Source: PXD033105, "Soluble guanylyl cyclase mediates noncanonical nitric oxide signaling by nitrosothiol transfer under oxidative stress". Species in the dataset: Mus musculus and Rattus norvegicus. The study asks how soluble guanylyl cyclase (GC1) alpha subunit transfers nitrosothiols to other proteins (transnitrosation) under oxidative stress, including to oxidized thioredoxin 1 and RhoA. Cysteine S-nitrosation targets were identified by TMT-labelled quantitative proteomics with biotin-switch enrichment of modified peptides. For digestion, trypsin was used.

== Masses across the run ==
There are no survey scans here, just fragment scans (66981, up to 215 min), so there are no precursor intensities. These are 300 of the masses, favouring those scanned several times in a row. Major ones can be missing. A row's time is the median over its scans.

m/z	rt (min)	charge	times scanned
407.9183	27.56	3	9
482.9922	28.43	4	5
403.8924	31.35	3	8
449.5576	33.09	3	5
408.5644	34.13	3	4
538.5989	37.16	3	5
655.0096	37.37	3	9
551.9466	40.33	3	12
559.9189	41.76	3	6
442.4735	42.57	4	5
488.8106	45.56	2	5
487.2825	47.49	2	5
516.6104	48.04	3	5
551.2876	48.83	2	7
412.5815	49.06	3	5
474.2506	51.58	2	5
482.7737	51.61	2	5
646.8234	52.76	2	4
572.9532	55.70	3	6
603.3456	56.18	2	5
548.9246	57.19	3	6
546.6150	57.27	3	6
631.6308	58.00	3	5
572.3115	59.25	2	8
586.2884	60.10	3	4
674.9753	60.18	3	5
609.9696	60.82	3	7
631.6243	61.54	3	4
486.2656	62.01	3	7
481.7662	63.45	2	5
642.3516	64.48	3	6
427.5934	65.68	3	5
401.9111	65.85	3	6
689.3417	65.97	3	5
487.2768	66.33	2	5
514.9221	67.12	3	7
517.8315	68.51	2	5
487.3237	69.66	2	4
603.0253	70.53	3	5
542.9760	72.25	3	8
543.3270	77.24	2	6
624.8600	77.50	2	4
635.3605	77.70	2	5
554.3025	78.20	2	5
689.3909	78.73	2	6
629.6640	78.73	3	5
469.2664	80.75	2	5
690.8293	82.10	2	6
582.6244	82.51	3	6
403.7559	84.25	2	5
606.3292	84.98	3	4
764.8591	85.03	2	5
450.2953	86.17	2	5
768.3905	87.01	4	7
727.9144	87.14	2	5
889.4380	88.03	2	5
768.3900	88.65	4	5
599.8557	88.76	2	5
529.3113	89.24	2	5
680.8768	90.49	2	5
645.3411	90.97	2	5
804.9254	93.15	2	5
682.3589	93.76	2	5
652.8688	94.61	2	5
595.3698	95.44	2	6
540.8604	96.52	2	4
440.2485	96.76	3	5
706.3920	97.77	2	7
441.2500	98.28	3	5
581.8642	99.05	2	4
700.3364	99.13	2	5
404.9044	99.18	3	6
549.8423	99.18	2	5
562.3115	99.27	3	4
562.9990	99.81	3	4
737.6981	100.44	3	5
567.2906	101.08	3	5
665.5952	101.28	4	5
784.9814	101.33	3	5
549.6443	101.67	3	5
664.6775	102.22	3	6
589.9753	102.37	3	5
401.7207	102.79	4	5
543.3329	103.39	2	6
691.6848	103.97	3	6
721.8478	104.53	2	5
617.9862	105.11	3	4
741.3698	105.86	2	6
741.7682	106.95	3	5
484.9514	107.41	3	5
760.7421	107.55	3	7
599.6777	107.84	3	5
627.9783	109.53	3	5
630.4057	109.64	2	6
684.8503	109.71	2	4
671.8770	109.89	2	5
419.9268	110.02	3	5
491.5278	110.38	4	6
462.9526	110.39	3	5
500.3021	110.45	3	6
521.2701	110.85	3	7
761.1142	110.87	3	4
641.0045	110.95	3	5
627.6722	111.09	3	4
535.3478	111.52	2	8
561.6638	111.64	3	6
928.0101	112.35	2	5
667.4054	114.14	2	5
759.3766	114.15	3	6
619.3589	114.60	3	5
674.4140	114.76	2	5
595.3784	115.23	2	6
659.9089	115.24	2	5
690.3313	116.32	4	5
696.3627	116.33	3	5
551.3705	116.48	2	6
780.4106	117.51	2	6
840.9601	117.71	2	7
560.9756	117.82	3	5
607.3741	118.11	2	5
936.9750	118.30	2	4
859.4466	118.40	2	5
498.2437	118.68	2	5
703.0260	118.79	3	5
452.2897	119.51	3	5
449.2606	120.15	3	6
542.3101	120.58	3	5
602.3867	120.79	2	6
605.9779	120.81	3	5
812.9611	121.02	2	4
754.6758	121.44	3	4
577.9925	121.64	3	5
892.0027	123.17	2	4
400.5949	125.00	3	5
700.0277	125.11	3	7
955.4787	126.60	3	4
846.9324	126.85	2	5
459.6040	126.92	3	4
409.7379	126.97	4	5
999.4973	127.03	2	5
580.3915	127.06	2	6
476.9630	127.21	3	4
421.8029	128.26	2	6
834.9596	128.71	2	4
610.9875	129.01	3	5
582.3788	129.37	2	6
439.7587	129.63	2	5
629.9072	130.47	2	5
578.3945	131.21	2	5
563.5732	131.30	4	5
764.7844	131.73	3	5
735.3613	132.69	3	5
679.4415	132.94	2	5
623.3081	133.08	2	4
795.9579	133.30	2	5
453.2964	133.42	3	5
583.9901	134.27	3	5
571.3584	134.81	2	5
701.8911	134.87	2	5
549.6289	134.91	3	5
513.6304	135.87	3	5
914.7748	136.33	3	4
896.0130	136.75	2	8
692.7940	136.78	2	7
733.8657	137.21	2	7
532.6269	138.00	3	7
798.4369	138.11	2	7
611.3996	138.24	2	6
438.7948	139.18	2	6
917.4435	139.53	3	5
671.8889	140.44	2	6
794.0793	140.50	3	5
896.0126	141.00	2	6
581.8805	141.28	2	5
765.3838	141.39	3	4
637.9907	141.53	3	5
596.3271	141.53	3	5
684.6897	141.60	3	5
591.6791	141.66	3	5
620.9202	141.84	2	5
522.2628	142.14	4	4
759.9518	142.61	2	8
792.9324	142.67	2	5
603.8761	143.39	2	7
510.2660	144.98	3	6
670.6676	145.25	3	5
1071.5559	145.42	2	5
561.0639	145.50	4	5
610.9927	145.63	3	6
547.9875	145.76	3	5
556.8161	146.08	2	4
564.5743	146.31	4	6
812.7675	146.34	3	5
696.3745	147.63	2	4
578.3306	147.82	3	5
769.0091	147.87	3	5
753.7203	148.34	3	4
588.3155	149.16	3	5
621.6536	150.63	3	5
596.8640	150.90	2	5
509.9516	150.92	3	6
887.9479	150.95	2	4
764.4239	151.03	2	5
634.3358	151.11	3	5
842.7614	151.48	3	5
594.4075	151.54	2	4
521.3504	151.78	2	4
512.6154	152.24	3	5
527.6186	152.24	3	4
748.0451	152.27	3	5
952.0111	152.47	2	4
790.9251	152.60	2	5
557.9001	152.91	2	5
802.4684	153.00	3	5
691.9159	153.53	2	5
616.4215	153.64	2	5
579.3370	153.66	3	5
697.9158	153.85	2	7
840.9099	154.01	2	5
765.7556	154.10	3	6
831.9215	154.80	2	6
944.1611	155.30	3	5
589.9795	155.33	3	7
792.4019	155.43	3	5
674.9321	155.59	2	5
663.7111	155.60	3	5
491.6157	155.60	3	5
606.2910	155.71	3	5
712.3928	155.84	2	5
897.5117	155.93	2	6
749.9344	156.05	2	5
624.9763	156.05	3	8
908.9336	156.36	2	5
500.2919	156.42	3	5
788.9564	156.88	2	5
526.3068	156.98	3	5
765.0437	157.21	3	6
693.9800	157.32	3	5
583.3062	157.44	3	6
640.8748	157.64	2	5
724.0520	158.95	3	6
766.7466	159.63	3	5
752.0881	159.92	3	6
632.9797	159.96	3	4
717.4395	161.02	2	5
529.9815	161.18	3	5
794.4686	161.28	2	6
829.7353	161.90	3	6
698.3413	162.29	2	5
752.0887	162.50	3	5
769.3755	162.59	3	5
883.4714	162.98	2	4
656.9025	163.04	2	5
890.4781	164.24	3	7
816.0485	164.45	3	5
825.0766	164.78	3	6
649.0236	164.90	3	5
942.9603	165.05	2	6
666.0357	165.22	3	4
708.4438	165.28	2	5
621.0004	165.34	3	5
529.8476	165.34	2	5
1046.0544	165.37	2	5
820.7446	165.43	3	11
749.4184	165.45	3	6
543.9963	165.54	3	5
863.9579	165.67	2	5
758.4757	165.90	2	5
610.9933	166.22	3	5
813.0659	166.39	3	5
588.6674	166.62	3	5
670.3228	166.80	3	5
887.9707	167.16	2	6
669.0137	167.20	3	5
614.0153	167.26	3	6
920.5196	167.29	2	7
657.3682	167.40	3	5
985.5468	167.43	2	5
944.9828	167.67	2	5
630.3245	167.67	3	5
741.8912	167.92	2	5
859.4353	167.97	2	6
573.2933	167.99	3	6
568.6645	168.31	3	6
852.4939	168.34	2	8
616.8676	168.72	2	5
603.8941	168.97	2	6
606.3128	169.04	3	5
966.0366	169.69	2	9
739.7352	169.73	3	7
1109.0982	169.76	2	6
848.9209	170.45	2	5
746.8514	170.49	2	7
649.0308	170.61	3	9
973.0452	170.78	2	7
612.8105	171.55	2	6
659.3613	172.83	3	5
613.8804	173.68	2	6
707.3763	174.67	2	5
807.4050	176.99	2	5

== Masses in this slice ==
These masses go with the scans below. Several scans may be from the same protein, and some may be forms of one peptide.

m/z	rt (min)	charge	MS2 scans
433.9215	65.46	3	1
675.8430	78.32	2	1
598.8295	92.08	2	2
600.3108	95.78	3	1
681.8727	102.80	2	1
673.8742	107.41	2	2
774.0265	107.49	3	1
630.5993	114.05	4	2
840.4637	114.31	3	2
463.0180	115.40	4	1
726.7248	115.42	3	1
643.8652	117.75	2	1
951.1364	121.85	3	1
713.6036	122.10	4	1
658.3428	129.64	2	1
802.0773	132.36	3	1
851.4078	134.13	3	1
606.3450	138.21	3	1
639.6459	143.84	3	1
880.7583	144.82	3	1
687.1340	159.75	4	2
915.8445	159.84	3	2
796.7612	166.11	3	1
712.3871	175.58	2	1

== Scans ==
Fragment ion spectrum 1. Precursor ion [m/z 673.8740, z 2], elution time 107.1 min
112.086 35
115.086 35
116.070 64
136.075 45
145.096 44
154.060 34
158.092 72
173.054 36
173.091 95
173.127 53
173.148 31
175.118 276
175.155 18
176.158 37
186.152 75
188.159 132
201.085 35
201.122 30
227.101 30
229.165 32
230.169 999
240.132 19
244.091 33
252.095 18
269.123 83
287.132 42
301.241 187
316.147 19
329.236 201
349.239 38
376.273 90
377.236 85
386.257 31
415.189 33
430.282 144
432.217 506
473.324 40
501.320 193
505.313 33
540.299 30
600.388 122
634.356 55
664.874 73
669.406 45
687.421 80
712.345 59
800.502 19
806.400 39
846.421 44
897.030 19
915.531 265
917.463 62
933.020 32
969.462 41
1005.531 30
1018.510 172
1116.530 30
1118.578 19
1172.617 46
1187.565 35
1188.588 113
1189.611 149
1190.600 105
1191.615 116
Shortlist:
1. (tmt)-VTAVSIDGAER - firm
Source protein: Torsin-1A-interacting protein 2 (Tor1aip2, Q6P752, Rattus norvegicus)
Peak annotations:
175.118,y1
432.217,y4
846.421,y8
917.463,y9
1018.510,y10
329.236,b1
430.282,b2
501.320,b3
600.388,b4
687.421,b5
800.502,b6
915.531,b7
158.092,y1-NH3
287.132,y2-NH3
415.189,y4-NH3
669.406,b5-H2O
301.241,a1
473.324,a3
664.874,p-H2O++
145.096,int TA-CO
173.054,int DG
173.091,int TA
173.127,int SI-CO
201.085,int AE
201.122,int SI
244.091,int DGA
316.147,int SID
112.086,immonium R-NH3
230.169,intact tag

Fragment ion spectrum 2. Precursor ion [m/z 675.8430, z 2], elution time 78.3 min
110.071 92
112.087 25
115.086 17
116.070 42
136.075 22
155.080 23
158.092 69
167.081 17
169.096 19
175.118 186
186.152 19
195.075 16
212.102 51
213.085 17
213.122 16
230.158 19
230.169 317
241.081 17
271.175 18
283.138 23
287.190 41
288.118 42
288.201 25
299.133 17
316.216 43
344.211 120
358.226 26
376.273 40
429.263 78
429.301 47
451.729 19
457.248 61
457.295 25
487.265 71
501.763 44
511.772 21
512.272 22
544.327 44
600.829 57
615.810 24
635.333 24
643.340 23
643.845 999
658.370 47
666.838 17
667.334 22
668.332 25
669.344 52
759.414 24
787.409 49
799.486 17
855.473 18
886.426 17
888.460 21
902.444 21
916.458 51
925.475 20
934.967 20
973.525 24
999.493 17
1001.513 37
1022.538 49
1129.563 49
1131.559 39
Shortlist:
1. (tmt)-NLSNEEM(ox)IR - firm
Source protein: Transcription elongation factor A protein-like 1 (Tceal1, Q5PPP3, Rattus norvegicus)
Peak annotations:
175.118,y1
288.201,y2
344.211,b1
457.295,b2
544.327,b3
658.370,b4
787.409,b5
916.458,b6
158.092,y1-NH3
271.175,y2-NH3
999.493,b7-CH4SO
316.216,a1
429.301,a2
759.414,a5
888.460,a6
643.845,p-CH4SO++
666.838,p-H2O++
667.334,p-NH3++
112.087,immonium R-NH3
230.169,intact tag
Likely interfering peptide: (tmt)-GGREESGVPGPNSLPANR, 3+, precursor 675.02. Ions: y4 457.248, b7 902.444, y9 925.475, b8 1001.513, y10 1022.538

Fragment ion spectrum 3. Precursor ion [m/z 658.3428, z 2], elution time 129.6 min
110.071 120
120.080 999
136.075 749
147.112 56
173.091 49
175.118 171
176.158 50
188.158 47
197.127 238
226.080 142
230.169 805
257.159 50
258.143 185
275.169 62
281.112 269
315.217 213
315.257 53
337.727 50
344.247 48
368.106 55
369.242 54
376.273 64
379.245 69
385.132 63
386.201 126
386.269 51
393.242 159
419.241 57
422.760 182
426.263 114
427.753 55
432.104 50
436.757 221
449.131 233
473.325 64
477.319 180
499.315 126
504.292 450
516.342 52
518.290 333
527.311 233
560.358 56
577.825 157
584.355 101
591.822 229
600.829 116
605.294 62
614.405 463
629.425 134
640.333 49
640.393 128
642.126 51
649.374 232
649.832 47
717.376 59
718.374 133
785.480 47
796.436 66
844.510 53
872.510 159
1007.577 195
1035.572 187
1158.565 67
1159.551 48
Shortlist:
1. (tmt)-RGTLQSYFD - good
Source protein: Glycine amidinotransferase, mitochondrial (Gatm, P50442, Rattus norvegicus)
Peak annotations:
281.112,y2
386.269,b1
785.480,b5
393.242,b5++
872.510,b6
436.757,b6++
1035.572,b7
518.290,b7++
591.822,b8++
426.263,b2-NH3
527.311,b3-NH3
640.393,b4-NH3
427.753,b6-H2O++
516.342,a3
844.510,a6
1007.577,a7
649.832,p-NH3++
120.080,immonium F
136.075,immonium Y
230.169,intact tag

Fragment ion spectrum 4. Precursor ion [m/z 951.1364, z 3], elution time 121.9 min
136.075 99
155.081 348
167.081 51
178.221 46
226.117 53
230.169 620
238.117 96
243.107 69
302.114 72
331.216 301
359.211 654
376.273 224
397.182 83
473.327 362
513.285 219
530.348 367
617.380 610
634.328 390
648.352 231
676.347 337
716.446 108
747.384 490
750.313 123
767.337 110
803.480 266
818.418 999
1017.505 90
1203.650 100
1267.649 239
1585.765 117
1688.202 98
Shortlist:
1. (tmt)-EPGYAAPGAGNQNQPGM(ox)YSVSGPK(tmt) - firm
Source protein: Lipoma-preferred partner homolog (Lpp, Q5XI07, Rattus norvegicus)
Peak annotations:
376.273,y1
473.327,y2
530.348,y3
617.380,y4
716.446,y5
803.480,y6
1267.649,y10
634.328,y10++
359.211,b1
513.285,b3
676.347,b4
747.384,b5
818.418,b6
1203.650,y10-CH4SO
331.216,a1
648.352,a4
155.081,int PG
226.117,int QP
243.107,int NQ
302.114,int PGM(ox)
397.182,int NQPG
136.075,immonium Y
230.169,intact tag

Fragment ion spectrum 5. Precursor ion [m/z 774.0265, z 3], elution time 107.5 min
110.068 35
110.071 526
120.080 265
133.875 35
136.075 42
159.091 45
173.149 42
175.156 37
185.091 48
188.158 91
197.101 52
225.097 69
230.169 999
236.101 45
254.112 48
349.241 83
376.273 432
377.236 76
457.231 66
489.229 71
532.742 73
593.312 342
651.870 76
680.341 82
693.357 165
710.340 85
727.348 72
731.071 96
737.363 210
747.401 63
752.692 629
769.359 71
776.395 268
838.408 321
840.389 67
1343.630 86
Shortlist:
1. (tmt)-FTDSGTPSSFSHM(ox)DSDK(tmt) - firm
Source protein: Torsin-1A-interacting protein 2 (Tor1aip2, Q6P752, Rattus norvegicus)
Peak annotations:
376.273,y1
693.357,y4
840.389,y5
489.229,y6++
532.742,y7++
377.236,b1
593.312,b3
680.341,b4
737.363,b5
838.408,b6
1343.630,b11
776.395,y5-CH4SO
457.231,y6-CH4SO++
349.241,a1
752.692,p-CH4SO+++
185.091,int PS
197.101,int SH-CO
225.097,int SH
110.071,immonium H
120.080,immonium F
230.169,intact tag

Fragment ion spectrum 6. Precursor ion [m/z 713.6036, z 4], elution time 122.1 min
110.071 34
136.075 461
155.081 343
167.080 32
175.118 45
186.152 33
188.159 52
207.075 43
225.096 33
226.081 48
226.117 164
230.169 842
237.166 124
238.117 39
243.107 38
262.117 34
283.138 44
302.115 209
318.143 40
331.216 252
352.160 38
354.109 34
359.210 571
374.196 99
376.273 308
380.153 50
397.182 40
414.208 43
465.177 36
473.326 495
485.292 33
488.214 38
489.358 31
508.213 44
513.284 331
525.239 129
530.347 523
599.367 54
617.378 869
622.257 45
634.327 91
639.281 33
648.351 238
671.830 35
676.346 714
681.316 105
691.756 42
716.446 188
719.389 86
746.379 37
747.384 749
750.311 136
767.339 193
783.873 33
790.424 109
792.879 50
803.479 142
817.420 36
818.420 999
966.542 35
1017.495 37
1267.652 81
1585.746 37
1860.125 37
The same neutral mass as scan 4, in a different charge state and at about the same time. Recurring here: scan 4's y1, y2, y3, y4, y5, y6, y10 and y10++.
Shortlist:
1. (tmt)-EPGYAAPGAGNQNQPGM(ox)YSVSGPK(tmt) - firm
Source protein: Lipoma-preferred partner homolog (Lpp, Q5XI07, Rattus norvegicus)
Peak annotations:
376.273,y1
473.326,y2
237.166,y2++
530.347,y3
617.378,y4
716.446,y5
803.479,y6
966.542,y7
1267.652,y10
634.327,y10++
1017.495,y18++
359.210,b1
513.284,b3
676.346,b4
747.384,b5
818.420,b6
599.367,y4-H2O
746.379,y12-H2O++
331.216,a1
485.292,a3
648.351,a4
719.389,a5
790.424,a6
155.081,int PG
226.117,int QP
243.107,int NQ
283.138,int QPG
302.115,int PGM(ox)
318.143,int PGY
397.182,int NQPG
465.177,int PGM(ox)Y
525.239,int PGAGNQ
136.075,immonium Y
230.169,intact tag

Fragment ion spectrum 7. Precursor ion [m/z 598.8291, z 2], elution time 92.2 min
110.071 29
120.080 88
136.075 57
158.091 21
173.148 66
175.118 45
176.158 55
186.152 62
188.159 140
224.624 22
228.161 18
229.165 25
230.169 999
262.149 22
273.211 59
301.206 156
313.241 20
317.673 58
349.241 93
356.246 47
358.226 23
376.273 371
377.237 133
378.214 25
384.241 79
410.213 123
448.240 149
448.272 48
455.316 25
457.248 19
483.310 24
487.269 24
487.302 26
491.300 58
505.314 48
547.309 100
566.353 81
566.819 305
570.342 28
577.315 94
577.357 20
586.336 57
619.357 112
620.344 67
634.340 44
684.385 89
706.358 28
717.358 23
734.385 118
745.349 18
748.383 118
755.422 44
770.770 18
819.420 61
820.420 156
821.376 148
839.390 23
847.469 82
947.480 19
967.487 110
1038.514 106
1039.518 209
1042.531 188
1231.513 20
Shortlist: no confident match
A peptide near this m/z would explain some peaks: (tmt)-AM(ox)VSNAQLDNEK(tmt), 3+, precursor 598.65. Ions: y1 376.273, b2 448.240, b3 547.309, y3 619.357, b4 634.340, y4 734.385, b5 748.383, b6 819.420, y5 847.469, b7 947.480

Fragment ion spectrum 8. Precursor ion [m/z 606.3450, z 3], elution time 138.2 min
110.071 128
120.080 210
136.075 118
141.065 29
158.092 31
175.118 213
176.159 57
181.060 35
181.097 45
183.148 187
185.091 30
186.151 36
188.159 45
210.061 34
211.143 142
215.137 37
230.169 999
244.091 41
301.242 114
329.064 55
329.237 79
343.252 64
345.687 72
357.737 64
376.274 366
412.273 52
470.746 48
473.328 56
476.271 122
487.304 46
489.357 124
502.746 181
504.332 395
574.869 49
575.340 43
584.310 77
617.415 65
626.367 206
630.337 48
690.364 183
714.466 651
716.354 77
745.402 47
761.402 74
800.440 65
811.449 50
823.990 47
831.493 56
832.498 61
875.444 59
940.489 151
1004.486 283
Shortlist:
1. (tmt)-VM(ox)VDANEVPIQK(tmt) - firm
Source protein: Glycine amidinotransferase, mitochondrial (Gatm, P50442, Rattus norvegicus)
Peak annotations:
376.274,y1
504.332,y2
617.415,y3
714.466,y4
357.737,y4++
329.237,b1
476.271,b2
575.340,b3
690.364,b4
761.402,b5
875.444,b6
1004.486,b7
487.304,y2-NH3
412.273,b2-CH4SO
626.367,b4-CH4SO
811.449,b6-CH4SO
940.489,b7-CH4SO
301.242,a1
230.169,intact tag

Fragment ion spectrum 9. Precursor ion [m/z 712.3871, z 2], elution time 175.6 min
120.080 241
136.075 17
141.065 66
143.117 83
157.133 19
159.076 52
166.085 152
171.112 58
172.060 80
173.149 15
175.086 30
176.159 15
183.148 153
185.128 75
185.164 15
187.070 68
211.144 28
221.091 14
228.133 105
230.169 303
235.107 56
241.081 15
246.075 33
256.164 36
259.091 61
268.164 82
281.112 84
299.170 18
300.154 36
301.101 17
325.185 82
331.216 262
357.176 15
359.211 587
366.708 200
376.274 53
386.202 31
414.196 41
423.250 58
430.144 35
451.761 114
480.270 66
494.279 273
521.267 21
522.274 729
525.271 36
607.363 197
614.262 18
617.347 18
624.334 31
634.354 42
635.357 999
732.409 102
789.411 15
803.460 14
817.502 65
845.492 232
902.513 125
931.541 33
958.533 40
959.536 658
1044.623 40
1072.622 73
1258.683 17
Shortlist:
1. (tmt)-EYIIPSPGYR - fair
2. (tmt)-EYIPISPGYR - speculative
Source protein: ATP-binding cassette sub-family C member 5 (Abcc5, Q9QYM0, Rattus norvegicus), if the peptide is right
Peak annotations under the best match:
902.513,y8
451.761,y8++
359.211,b1
522.274,b2
635.357,b3
845.492,b5
617.347,b3-H2O
331.216,a1
494.279,a2
607.363,a3
817.502,a5
183.148,int IP-CO
211.144,int IP
221.091,int GY
136.075,immonium Y
230.169,intact tag

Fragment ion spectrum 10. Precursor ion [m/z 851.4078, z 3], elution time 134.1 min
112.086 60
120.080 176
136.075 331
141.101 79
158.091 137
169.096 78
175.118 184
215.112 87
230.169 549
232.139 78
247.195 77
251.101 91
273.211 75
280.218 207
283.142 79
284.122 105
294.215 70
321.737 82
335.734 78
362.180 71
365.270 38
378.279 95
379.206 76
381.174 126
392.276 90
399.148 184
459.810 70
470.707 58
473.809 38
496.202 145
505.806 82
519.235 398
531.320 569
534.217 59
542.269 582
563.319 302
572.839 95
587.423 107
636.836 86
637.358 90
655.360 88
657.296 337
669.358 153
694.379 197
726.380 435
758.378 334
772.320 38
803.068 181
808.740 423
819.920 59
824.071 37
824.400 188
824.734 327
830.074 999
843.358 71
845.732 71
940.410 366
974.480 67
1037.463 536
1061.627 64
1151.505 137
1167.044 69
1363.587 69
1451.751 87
Shortlist:
1. (tmt)-K(tmt)M(ox)LYDM(ox)ENPPADDYFGR - firm
Source protein: Lipoma-preferred partner homolog (Lpp, Q5XI07, Rattus norvegicus)
Peak annotations:
175.118,y1
232.139,y2
379.206,y3
542.269,y4
657.296,y5
772.320,y6
843.358,y7
940.410,y8
470.707,y8++
1037.463,y9
519.235,y9++
1151.505,y10
587.423,b1
294.215,b1++
505.806,b4++
563.319,b5++
636.836,b6++
758.378,b8++
158.091,y1-NH3
215.112,y2-NH3
362.180,y3-NH3
1363.587,y12-CH4SO
1061.627,b5-CH4SO
1451.751,b8-CH4SO
830.074,p-CH4SO+++
845.732,p-NH3+++
141.101,int PA-CO
169.096,int PA
284.122,int PAD
381.174,int PPAD
399.148,int PADD
496.202,int PPADD
112.086,immonium R-NH3
120.080,immonium F
136.075,immonium Y
230.169,intact tag

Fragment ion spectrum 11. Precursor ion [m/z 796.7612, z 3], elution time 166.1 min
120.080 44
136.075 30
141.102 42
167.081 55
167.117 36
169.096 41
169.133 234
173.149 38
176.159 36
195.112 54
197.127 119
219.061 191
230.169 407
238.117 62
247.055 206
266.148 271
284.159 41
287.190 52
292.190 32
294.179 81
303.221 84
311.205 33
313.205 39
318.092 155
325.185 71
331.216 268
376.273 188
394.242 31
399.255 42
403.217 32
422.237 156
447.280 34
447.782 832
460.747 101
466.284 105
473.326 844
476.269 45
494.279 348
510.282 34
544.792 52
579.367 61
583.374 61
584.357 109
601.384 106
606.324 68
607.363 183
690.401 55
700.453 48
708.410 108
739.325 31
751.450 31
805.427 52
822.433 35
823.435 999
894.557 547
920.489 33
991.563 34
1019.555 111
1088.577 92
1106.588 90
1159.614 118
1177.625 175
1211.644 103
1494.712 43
Shortlist:
1. (tmt)-TYITDPVSAPC(mmts)APPVQPK(tmt) - firm
Source protein: Lipoma-preferred partner homolog (Lpp, Q5XI07, Rattus norvegicus)
Peak annotations:
376.273,y1
473.326,y2
601.384,y3
700.453,y4
399.255,y5++
894.557,y6
447.782,y6++
1211.644,y9
606.324,y9++
331.216,b1
494.279,b2
607.363,b3
708.410,b4
823.435,b5
920.489,b6
1019.555,b7
1106.588,b8
1177.625,b9
1494.712,b12
583.374,y3-H2O
584.357,y3-NH3
476.269,b2-H2O
690.401,b4-H2O
805.427,b5-H2O
1088.577,b8-H2O
1159.614,b9-H2O
303.221,a1
466.284,a2
579.367,a3
991.563,a7
141.102,int AP-CO
167.117,int PP-CO
169.096,int AP
169.133,int PV-CO
195.112,int PP
197.127,int PV
219.061,int PC(mmts)-CO
247.055,int PC(mmts)
266.148,int APP
284.159,int PVS
294.179,int PPV
318.092,int APC(mmts)
325.185,int PVQ
422.237,int PPVQ
136.075,immonium Y
230.169,intact tag

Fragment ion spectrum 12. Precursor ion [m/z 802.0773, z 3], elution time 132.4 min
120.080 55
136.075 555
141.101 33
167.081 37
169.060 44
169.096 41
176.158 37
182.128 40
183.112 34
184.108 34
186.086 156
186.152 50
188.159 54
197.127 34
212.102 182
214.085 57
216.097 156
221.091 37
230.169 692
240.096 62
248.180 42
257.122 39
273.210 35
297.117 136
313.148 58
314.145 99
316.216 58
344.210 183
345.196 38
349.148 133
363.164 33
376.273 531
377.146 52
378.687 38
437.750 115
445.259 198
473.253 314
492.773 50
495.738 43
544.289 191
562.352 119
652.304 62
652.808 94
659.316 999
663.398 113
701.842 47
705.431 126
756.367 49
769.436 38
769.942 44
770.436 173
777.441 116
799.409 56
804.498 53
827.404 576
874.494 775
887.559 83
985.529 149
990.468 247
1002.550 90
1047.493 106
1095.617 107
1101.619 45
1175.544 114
Shortlist:
1. (tmt)-NEADPAYGQQVQPNTWK(tmt) - firm
Source protein: Lipoma-preferred partner homolog (Lpp, Q5XI07, Rattus norvegicus)
Peak annotations:
376.273,y1
562.352,y2
663.398,y3
777.441,y4
874.494,y5
437.750,y5++
1002.550,y6
1101.619,y7
344.210,b1
473.253,b2
544.289,b3
659.316,b4
756.367,b5
827.404,b6
990.468,b7
1047.493,b8
1175.544,b9
985.529,y6-NH3
492.773,y6-H2O++
316.216,a1
445.259,a2
799.409,a6
141.101,int PA-CO
169.096,int PA
184.108,int PN-CO
186.086,int GQ
212.102,int PN
216.097,int NT
221.091,int YG
257.122,int QQ
313.148,int PNT
314.145,int GQQ
349.148,int YGQ
136.075,immonium Y
230.169,intact tag

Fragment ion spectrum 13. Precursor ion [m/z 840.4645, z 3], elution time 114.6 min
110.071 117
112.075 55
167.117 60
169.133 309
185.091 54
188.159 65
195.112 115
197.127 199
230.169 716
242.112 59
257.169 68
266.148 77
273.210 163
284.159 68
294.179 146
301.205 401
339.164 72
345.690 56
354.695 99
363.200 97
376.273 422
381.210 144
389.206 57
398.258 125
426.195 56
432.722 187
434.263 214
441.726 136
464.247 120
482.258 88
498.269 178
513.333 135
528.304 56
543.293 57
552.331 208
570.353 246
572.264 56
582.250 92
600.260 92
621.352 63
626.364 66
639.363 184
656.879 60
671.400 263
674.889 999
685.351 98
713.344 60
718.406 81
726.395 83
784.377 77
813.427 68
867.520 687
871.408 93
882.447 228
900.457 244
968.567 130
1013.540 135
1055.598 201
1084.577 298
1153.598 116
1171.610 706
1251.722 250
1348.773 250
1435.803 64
Shortlist:
1. (tmt)-APPGSSSSIASPPVSTPVTGHK(tmt) - firm
Source protein: Lipoma-preferred partner homolog (Lpp, Q5XI07, Rattus norvegicus)
Peak annotations:
376.273,y1
513.333,y2
257.169,y2++
570.353,y3
671.400,y4
867.520,y6
434.263,y6++
968.567,y7
1055.598,y8
528.304,y8++
1251.722,y10
626.364,y10++
1348.773,y11
674.889,y11++
1435.803,y12
718.406,y12++
301.205,b1
398.258,b2
552.331,b4
639.363,b5
726.395,b6
813.427,b7
900.457,b8
1013.540,b9
1084.577,b10
1171.610,b11
621.352,b5-H2O
882.447,b8-H2O
1153.598,b11-H2O
273.210,a1
167.117,int PP-CO
169.133,int PV-CO
185.091,int SP
195.112,int PP
197.127,int PV
242.112,int PGS
266.148,int PVS-H2O
284.159,int PVS
294.179,int PPV
339.164,int PPGS
381.210,int SPPV
426.195,int PPGSS
482.258,int PPVST
110.071,immonium H
230.169,intact tag

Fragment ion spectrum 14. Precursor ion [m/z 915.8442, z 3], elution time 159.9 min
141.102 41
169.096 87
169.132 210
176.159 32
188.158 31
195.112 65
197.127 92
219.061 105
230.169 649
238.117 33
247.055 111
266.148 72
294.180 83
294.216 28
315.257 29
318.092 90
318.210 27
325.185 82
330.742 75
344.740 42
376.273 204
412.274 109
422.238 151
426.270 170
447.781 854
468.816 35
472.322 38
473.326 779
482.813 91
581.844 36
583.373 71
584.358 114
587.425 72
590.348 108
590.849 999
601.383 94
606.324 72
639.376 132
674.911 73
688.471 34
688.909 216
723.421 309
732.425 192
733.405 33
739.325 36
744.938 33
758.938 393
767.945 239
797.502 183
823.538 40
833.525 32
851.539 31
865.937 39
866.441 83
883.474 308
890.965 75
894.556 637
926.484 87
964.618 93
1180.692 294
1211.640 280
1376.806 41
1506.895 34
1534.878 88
Compared with scan 11, this peptide measures about 357.25 Da heavier. Recurring here: scan 11's y1, y2, y3, y6, y6++, y9 and y9++. Shifted by that mass: scan 11's b1 to 688.471 (b2 here), b2 to 851.539 (b3 here), b3 to 964.618 (b4 here), b5 to 1180.692 (b6 here), b7 to 1376.806 (b8 here).
Shortlist:
1. (tmt)-K(tmt)TYITDPVSAPC(mmts)APPVQPK(tmt) - firm
Source protein: Lipoma-preferred partner homolog (Lpp, Q5XI07, Rattus norvegicus)
Peak annotations:
376.273,y1
473.326,y2
601.383,y3
797.502,y5
894.556,y6
447.781,y6++
1211.640,y9
606.324,y9++
587.425,b1
294.216,b1++
688.471,b2
344.740,b2++
851.539,b3
426.270,b3++
964.618,b4
482.813,b4++
1180.692,b6
590.849,b6++
639.376,b7++
1376.806,b8
688.909,b8++
732.425,b9++
1534.878,b10
767.945,b10++
890.965,b12++
926.484,b13++
583.373,y3-H2O
584.358,y3-NH3
833.525,b3-H2O
581.844,b6-H2O++
723.421,b9-H2O++
758.938,b10-H2O++
823.538,a3
141.102,int AP-CO
169.096,int AP
169.132,int PV-CO
195.112,int PP
197.127,int PV
219.061,int PC(mmts)-CO
247.055,int PC(mmts)
266.148,int APP
294.180,int PPV
318.092,int APC(mmts)
325.185,int PVQ
422.238,int PPVQ
230.169,intact tag

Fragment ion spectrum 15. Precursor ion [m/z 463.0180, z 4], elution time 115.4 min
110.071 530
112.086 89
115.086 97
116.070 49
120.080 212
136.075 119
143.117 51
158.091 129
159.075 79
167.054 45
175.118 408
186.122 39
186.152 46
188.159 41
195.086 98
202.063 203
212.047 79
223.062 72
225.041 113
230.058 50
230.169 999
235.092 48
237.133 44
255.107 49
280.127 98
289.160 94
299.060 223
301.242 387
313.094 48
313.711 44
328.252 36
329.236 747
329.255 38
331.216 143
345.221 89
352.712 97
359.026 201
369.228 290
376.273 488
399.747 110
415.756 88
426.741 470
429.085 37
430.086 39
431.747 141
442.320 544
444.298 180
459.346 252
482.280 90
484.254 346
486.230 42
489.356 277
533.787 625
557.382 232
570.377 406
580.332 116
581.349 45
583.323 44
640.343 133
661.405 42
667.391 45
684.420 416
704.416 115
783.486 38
Shortlist:
1. (tmt)-VLQNVVDDRVHGLR - firm
Source protein: Lipoma-preferred partner homolog (Lpp, Q5XI07, Rattus norvegicus)
Peak annotations:
175.118,y1
345.221,y3
482.280,y4
581.349,y5
369.228,y6++
426.741,y7++
484.254,y8++
533.787,y9++
583.323,y10++
640.343,y11++
329.236,b1
442.320,b2
570.377,b3
684.420,b4
783.486,b5
158.091,y1-NH3
667.391,b4-NH3
301.242,a1
195.086,int HG
237.133,int VH
486.230,int VDDR
110.071,immonium H
112.086,immonium R-NH3
230.169,intact tag

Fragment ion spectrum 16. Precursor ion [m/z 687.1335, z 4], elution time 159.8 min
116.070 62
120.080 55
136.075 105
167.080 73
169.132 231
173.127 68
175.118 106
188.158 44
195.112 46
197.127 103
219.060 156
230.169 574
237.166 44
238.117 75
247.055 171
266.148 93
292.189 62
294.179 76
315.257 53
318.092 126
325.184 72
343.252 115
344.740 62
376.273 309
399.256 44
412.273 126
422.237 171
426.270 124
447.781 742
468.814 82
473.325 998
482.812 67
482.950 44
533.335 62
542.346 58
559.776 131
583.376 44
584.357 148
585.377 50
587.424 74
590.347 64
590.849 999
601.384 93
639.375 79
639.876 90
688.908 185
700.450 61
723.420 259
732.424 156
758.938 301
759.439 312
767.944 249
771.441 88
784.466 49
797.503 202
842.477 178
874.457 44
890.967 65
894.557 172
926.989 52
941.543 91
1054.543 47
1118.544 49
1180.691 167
The same neutral mass as scan 14, in a different charge state and at about the same time. Shared peaks include scan 14's b10++, b12++, y1, y2, y3, y5, y6 and y6++.
Shortlist:
1. (tmt)-K(tmt)TYITDPVSAPC(mmts)APPVQPK(tmt) - firm
Source protein: Lipoma-preferred partner homolog (Lpp, Q5XI07, Rattus norvegicus)
Peak annotations:
376.273,y1
473.325,y2
237.166,y2++
601.384,y3
700.450,y4
797.503,y5
399.256,y5++
894.557,y6
447.781,y6++
587.424,b1
344.740,b2++
426.270,b3++
482.812,b4++
533.335,b5++
1180.691,b6
590.849,b6++
639.375,b7++
688.908,b8++
732.424,b9++
767.944,b10++
890.967,b12++
583.376,y3-H2O
584.357,y3-NH3
723.420,b9-H2O++
758.938,b10-H2O++
169.132,int PV-CO
195.112,int PP
197.127,int PV
219.060,int PC(mmts)-CO
247.055,int PC(mmts)
266.148,int APP
294.179,int PPV
318.092,int APC(mmts)
325.184,int PVQ
422.237,int PPVQ
136.075,immonium Y
230.169,intact tag
639.876,b7++ 13C
759.439,b10-H2O++ 13C

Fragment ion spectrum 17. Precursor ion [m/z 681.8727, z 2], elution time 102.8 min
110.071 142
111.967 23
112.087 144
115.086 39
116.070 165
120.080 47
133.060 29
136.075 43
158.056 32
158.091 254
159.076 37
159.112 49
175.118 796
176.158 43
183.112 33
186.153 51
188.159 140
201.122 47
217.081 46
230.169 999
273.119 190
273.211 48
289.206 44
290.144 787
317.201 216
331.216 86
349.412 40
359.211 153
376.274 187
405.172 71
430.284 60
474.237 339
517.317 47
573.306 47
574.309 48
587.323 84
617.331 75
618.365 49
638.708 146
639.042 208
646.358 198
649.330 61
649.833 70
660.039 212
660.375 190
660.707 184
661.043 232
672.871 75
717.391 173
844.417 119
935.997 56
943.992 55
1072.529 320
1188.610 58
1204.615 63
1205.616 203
Shortlist:
1. (tmt)-SLSEASVAVDR - firm
Source protein: ATP-binding cassette sub-family C member 5 (Abcc5, Q9QYM0, Rattus norvegicus)
Peak annotations:
175.118,y1
290.144,y2
317.201,b1
430.284,b2
517.317,b3
646.358,b4
717.391,b5
158.091,y1-NH3
273.119,y2-NH3
289.206,a1
618.365,a4
672.871,p-H2O++
112.087,immonium R-NH3
230.169,intact tag

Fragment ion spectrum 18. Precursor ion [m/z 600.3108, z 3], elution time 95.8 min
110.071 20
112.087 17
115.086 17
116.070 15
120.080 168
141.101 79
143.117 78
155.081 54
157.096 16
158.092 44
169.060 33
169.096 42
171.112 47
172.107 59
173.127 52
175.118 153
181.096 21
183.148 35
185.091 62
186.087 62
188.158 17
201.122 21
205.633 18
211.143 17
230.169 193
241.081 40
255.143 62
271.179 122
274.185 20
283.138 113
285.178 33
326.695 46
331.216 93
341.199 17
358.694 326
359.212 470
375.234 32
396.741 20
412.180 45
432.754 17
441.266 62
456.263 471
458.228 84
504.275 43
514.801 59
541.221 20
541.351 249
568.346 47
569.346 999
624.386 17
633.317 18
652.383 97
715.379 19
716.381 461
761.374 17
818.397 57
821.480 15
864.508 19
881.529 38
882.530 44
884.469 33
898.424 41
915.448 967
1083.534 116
Shortlist:
1. (tmt)-EPIM(ox)PAPGQEETVR - firm
Source protein: Lipoma-preferred partner homolog (Lpp, Q5XI07, Rattus norvegicus)
Peak annotations:
175.118,y1
274.185,y2
375.234,y3
504.275,y4
633.317,y5
761.374,y6
818.397,y7
915.448,y8
458.228,y8++
1083.534,y10
359.212,b1
456.263,b2
569.346,b3
716.381,b4
884.469,b6
158.092,y1-NH3
898.424,y8-NH3
652.383,b4-CH4SO
331.216,a1
541.351,a3
141.101,int PA-CO
155.081,int PG
169.096,int PA
173.127,int TV-CO
183.148,int PI-CO
186.087,int GQ
201.122,int TV
211.143,int PI
283.138,int PGQ
412.180,int PGQE
541.221,int PGQEE
112.087,immonium R-NH3
230.169,intact tag

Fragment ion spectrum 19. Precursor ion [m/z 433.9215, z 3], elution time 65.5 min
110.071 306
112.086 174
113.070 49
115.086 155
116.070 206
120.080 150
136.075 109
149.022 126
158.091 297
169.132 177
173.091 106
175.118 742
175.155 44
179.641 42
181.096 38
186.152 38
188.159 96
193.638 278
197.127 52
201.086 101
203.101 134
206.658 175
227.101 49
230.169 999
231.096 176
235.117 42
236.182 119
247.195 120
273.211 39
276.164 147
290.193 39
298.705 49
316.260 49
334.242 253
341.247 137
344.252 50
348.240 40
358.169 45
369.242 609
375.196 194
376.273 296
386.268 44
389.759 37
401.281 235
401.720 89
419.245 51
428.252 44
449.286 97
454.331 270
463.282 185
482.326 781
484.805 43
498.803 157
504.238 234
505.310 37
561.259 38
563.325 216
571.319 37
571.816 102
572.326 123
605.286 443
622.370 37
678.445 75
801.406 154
Shortlist:
1. (tmt)-RLPVTEAER - firm
Source protein: Torsin-1A-interacting protein 2 (Tor1aip2, Q6P752, Rattus norvegicus)
Peak annotations:
175.118,y1
375.196,y3
504.238,y4
605.286,y5
801.406,y7
386.268,b1
193.638,b1++
298.705,b3++
348.240,b4++
463.282,b6++
498.803,b7++
563.325,b8++
158.091,y1-NH3
358.169,y3-NH3
482.326,b2-NH3
290.193,b3-NH3++
678.445,b4-NH3
389.759,b5-H2O++
112.086,immonium R-NH3
230.169,intact tag

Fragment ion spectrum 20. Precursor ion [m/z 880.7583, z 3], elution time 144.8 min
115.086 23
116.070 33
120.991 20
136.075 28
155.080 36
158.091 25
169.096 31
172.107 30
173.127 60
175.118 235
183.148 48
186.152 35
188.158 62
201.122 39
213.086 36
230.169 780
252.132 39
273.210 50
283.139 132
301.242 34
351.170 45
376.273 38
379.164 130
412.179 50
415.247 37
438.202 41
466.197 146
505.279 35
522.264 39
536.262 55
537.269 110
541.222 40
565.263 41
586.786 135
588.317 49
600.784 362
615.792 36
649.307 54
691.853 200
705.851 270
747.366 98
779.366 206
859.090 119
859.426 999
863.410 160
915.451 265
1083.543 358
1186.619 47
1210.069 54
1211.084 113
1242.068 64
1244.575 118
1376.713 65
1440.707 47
Compared with scan 18, this peptide measures about 841.34 Da heavier. Shared peaks include scan 18's y1, y8 and y10.
Shortlist:
1. (tmt)-C(mmts)SVC(mmts)K(tmt)EPIM(ox)PAPGQEETVR - firm
Source protein: Lipoma-preferred partner homolog (Lpp, Q5XI07, Rattus norvegicus)
Peak annotations:
175.118,y1
915.451,y8
1083.543,y10
615.792,y11++
1440.707,y13
379.164,b1
466.197,b2
565.263,b3
536.262,b5++
600.784,b6++
649.307,b7++
705.851,b8++
779.366,b9++
863.410,b11++
158.091,y1-NH3
1376.713,y13-CH4SO
351.170,a1
438.202,a2
537.269,a3
859.426,p-CH4SO+++
155.080,int PG
169.096,int PA
173.127,int TV-CO
201.122,int TV
283.139,int PGQ
412.179,int PGQE
541.222,int PGQEE
230.169,intact tag

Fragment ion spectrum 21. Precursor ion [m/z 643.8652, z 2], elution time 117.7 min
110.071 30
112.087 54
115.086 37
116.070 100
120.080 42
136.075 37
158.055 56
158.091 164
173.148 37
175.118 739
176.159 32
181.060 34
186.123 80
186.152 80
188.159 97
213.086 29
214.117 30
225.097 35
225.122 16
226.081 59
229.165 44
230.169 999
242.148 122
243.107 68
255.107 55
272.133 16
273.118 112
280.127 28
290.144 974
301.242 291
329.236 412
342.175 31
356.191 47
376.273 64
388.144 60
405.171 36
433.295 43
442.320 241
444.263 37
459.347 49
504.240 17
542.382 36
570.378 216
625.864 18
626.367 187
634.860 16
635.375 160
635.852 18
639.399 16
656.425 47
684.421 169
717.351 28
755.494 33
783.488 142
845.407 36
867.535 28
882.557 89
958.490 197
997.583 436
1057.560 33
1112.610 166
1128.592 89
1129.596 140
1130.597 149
Compared with scan 15, this peptide measures about 562.33 Da lighter. Recurring here: scan 15's b1, b2, b3, b4, b5 and y1.
Shortlist:
1. (tmt)-VLQNVVDDR - firm
Source protein: Lipoma-preferred partner homolog (Lpp, Q5XI07, Rattus norvegicus)
Peak annotations:
175.118,y1
290.144,y2
405.171,y3
504.240,y4
717.351,y6
845.407,y7
958.490,y8
329.236,b1
442.320,b2
570.378,b3
684.421,b4
783.488,b5
882.557,b6
997.583,b7
1112.610,b8
158.091,y1-NH3
272.133,y2-H2O
273.118,y2-NH3
388.144,y3-NH3
301.242,a1
542.382,a3
656.425,a4
755.494,a5
634.860,p-H2O++
186.123,int NV-CO
214.117,int NV
242.148,int LQ
243.107,int QN
342.175,int QNV
356.191,int LQN
112.087,immonium R-NH3
230.169,intact tag

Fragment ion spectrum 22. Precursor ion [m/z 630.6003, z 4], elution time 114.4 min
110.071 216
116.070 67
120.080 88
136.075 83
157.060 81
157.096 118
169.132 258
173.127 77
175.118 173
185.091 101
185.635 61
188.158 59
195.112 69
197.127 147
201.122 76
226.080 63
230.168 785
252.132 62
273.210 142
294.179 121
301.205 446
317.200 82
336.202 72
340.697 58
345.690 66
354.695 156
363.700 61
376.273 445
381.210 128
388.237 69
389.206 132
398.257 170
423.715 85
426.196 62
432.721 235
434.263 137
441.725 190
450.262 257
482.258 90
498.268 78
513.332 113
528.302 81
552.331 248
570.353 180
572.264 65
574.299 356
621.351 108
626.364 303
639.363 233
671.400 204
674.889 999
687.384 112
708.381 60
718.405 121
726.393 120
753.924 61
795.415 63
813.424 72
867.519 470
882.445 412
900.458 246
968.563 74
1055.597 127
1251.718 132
The same neutral mass as scan 13, at another charge and at about the same time. The peaks in common include that scan's y6++, y7, y8, y8++, y10, y10++, y11++ and y12++.
Shortlist:
1. (tmt)-APPGSSSSIASPPVSTPVTGHK(tmt) - firm
Source protein: Lipoma-preferred partner homolog (Lpp, Q5XI07, Rattus norvegicus)
Peak annotations:
376.273,y1
513.332,y2
570.353,y3
671.400,y4
336.202,y4++
867.519,y6
434.263,y6++
968.563,y7
1055.597,y8
528.302,y8++
1251.718,y10
626.364,y10++
674.889,y11++
450.262,y11+++
718.405,y12++
753.924,y13++
301.205,b1
398.257,b2
552.331,b4
639.363,b5
726.393,b6
813.424,b7
900.458,b8
621.351,b5-H2O
708.381,b6-H2O
795.415,b7-H2O
882.445,b8-H2O
273.210,a1
157.096,int SP-CO
169.132,int PV-CO
173.127,int SI-CO
185.091,int SP
195.112,int PP
197.127,int PV
201.122,int SI
252.132,int PPG
294.179,int PPV
381.210,int SPPV
426.196,int PPGSS
482.258,int PPVST
110.071,immonium H
230.168,intact tag

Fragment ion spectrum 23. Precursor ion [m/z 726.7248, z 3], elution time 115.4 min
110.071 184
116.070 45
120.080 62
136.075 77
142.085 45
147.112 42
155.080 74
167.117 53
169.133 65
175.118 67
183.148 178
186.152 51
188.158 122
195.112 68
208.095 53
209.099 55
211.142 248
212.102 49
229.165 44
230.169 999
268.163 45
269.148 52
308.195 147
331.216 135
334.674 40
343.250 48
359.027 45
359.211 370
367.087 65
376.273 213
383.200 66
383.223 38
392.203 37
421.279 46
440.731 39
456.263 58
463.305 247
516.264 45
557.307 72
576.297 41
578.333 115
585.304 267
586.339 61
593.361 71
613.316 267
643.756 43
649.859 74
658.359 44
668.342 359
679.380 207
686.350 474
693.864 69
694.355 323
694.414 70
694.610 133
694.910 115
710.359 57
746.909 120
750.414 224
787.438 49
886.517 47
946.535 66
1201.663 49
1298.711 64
Shortlist:
1. (tmt)-EPETPPPPTGPVATDSK(tmt) - firm
Source protein: UPF0235 protein C15orf40 homolog (Q505I4, Rattus norvegicus)
Peak annotations:
376.273,y1
463.305,y2
578.333,y3
679.380,y4
750.414,y5
946.535,y7
1201.663,y10
1298.711,y11
649.859,y11++
746.909,y13++
359.211,b1
456.263,b2
585.304,b3
686.350,b4
668.342,b4-H2O
331.216,a1
557.307,a3
658.359,a4
268.163,int PVA
230.169,intact tag

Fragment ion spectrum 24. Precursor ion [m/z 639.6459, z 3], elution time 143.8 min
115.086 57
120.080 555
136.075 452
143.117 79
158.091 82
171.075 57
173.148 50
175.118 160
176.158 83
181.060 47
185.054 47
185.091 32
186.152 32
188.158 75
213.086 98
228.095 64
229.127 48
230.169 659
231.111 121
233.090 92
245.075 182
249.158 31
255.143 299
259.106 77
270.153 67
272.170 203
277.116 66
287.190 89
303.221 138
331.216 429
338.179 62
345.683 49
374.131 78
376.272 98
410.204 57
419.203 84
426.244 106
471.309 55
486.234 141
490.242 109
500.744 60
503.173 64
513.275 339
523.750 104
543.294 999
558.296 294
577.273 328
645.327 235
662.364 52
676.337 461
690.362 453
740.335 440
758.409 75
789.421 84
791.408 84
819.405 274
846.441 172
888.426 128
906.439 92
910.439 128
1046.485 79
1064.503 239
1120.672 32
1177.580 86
Shortlist:
1. (tmt)-TPDFESTGLYSAM(ox)PR - firm
Source protein: Glycine amidinotransferase, mitochondrial (Gatm, P50442, Rattus norvegicus)
Peak annotations:
175.118,y1
272.170,y2
419.203,y3
490.242,y4
577.273,y5
740.335,y6
910.439,y8
331.216,b1
543.294,b3
690.362,b4
819.405,b5
906.439,b6
1064.503,b8
1177.580,b9
158.091,y1-NH3
255.143,y2-NH3
426.244,y4-CH4SO
513.275,y5-CH4SO
676.337,y6-CH4SO
789.421,y7-CH4SO
846.441,y8-CH4SO
888.426,b6-H2O
1046.485,b8-H2O
303.221,a1
662.364,a4
791.408,a5
185.091,int PD-CO
213.086,int PD
259.106,int FE-H2O
277.116,int FE
120.080,immonium F
136.075,immonium Y
230.169,intact tag

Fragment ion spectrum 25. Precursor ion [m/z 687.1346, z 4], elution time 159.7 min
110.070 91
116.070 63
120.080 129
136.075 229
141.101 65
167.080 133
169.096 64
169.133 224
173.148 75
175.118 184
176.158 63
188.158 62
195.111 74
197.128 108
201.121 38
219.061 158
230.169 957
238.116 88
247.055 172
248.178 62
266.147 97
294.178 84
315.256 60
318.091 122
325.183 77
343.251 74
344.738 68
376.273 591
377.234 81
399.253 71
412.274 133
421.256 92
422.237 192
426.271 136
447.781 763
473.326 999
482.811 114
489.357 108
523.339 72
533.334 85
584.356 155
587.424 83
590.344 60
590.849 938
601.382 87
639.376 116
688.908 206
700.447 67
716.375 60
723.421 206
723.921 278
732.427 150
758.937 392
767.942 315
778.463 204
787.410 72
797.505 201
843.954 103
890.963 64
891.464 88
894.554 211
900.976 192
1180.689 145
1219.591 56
The same neutral mass as scan 14, in a different charge state and at about the same time. Recurring here: scan 14's b10++, b12++, y1, y2, y3, y5, y6 and y6++.
Shortlist:
1. (tmt)-K(tmt)TYITDPVSAPC(mmts)APPVQPK(tmt) - firm
Source protein: Lipoma-preferred partner homolog (Lpp, Q5XI07, Rattus norvegicus)
Peak annotations:
376.273,y1
473.326,y2
601.382,y3
700.447,y4
797.505,y5
399.253,y5++
894.554,y6
447.781,y6++
587.424,b1
344.738,b2++
426.271,b3++
482.811,b4++
533.334,b5++
1180.689,b6
590.849,b6++
639.376,b7++
688.908,b8++
732.427,b9++
767.942,b10++
890.963,b12++
584.356,y3-NH3
723.421,b9-H2O++
758.937,b10-H2O++
141.101,int AP-CO
169.096,int AP
169.133,int PV-CO
195.111,int PP
197.128,int PV
219.061,int PC(mmts)-CO
247.055,int PC(mmts)
266.147,int APP
294.178,int PPV
318.091,int APC(mmts)
325.183,int PVQ
422.237,int PPVQ
136.075,immonium Y
230.169,intact tag
723.921,b9-H2O++ 13C
891.464,b12++ 13C

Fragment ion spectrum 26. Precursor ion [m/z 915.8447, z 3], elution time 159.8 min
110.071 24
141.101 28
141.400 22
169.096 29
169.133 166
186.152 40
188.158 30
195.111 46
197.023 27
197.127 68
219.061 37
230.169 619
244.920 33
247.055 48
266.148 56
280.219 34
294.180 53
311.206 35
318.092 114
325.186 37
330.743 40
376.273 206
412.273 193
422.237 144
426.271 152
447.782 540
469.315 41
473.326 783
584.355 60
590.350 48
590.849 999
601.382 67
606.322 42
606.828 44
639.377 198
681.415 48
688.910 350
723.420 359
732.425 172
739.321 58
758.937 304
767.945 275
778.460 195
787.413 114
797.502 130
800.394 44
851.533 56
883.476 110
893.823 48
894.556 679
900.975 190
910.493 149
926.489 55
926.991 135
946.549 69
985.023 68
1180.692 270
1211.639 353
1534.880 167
The same precursor as scan 14 and at about the same time. Shared peaks include that scan's y1, y2, y3, y5, y6, y6++, y9 and y9++.
Shortlist:
1. (tmt)-K(tmt)TYITDPVSAPC(mmts)APPVQPK(tmt) - firm
Source protein: Lipoma-preferred partner homolog (Lpp, Q5XI07, Rattus norvegicus)
Peak annotations:
376.273,y1
473.326,y2
601.382,y3
797.502,y5
894.556,y6
447.782,y6++
1211.639,y9
606.322,y9++
851.533,b3
426.271,b3++
1180.692,b6
590.849,b6++
639.377,b7++
688.910,b8++
732.425,b9++
1534.880,b10
767.945,b10++
926.489,b13++
584.355,y3-NH3
723.420,b9-H2O++
758.937,b10-H2O++
141.101,int AP-CO
169.096,int AP
169.133,int PV-CO
195.111,int PP
197.127,int PV
219.061,int PC(mmts)-CO
247.055,int PC(mmts)
266.148,int APP
294.180,int PPV
318.092,int APC(mmts)
325.186,int PVQ
422.237,int PPVQ
230.169,intact tag
606.828,y9++ 13C

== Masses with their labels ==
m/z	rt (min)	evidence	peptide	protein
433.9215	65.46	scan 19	(tmt)-RLPVTEAER	Tor1aip2
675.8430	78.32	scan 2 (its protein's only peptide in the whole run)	(tmt)-NLSNEEM(ox)IR	Tceal1 (rests on one peptide)
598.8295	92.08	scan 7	not assigned	-
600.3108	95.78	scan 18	(tmt)-EPIM(ox)PAPGQEETVR	Lpp
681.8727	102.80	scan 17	(tmt)-SLSEASVAVDR	Abcc5
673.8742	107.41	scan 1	(tmt)-VTAVSIDGAER	Tor1aip2
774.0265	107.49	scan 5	(tmt)-FTDSGTPSSFSHM(ox)DSDK(tmt)	Tor1aip2
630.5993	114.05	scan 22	(tmt)-APPGSSSSIASPPVSTPVTGHK(tmt)	Lpp
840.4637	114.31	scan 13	(tmt)-APPGSSSSIASPPVSTPVTGHK(tmt)	Lpp
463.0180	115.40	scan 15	(tmt)-VLQNVVDDRVHGLR	Lpp
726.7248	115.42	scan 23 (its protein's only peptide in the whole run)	(tmt)-EPETPPPPTGPVATDSK(tmt)	UPF0235 protein C15orf40 homolog (Q505I4) (rests on one peptide)
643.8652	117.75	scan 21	(tmt)-VLQNVVDDR	Lpp
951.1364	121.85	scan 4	(tmt)-EPGYAAPGAGNQNQPGM(ox)YSVSGPK(tmt)	Lpp
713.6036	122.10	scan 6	(tmt)-EPGYAAPGAGNQNQPGM(ox)YSVSGPK(tmt)	Lpp
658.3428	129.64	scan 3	(tmt)-RGTLQSYFD	Gatm
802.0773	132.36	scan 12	(tmt)-NEADPAYGQQVQPNTWK(tmt)	Lpp
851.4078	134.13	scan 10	(tmt)-K(tmt)M(ox)LYDM(ox)ENPPADDYFGR	Lpp
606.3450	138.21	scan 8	(tmt)-VM(ox)VDANEVPIQK(tmt)	Gatm
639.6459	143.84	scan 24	(tmt)-TPDFESTGLYSAM(ox)PR	Gatm
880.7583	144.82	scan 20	(tmt)-C(mmts)SVC(mmts)K(tmt)EPIM(ox)PAPGQEETVR	Lpp
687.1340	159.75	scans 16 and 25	(tmt)-K(tmt)TYITDPVSAPC(mmts)APPVQPK(tmt)	Lpp
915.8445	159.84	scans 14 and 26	(tmt)-K(tmt)TYITDPVSAPC(mmts)APPVQPK(tmt)	Lpp
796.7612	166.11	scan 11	(tmt)-TYITDPVSAPC(mmts)APPVQPK(tmt)	Lpp
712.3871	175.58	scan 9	(tmt)-EYIIPSPGYR (uncertain)	Abcc5, if the peptide is right

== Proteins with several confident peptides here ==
- Scans 1, 5 and 19: 3 peptides of Torsin-1A-interacting protein 2 (Tor1aip2, Q6P752, Rattus norvegicus). These scans cover residues 288-296, 433-443 and 534-550 of its 578 residues.
- Scans 3, 8 and 24: 3 peptides of Glycine amidinotransferase, mitochondrial (Gatm, P50442, Rattus norvegicus). These scans cover residues 155-169, 370-381 and 415-423 of its 423 residues.
- Scans 4, 6, 10, 11, 12, 13, 14, 15, 16, 18, 20, 21, 22, 25 and 26: 10 peptides of Lipoma-preferred partner homolog (Lpp, Q5XI07, Rattus norvegicus). These scans cover residues 142-163, 308-324, 326-368, 377-390, 419-435 and 556-574 of its 632 residues.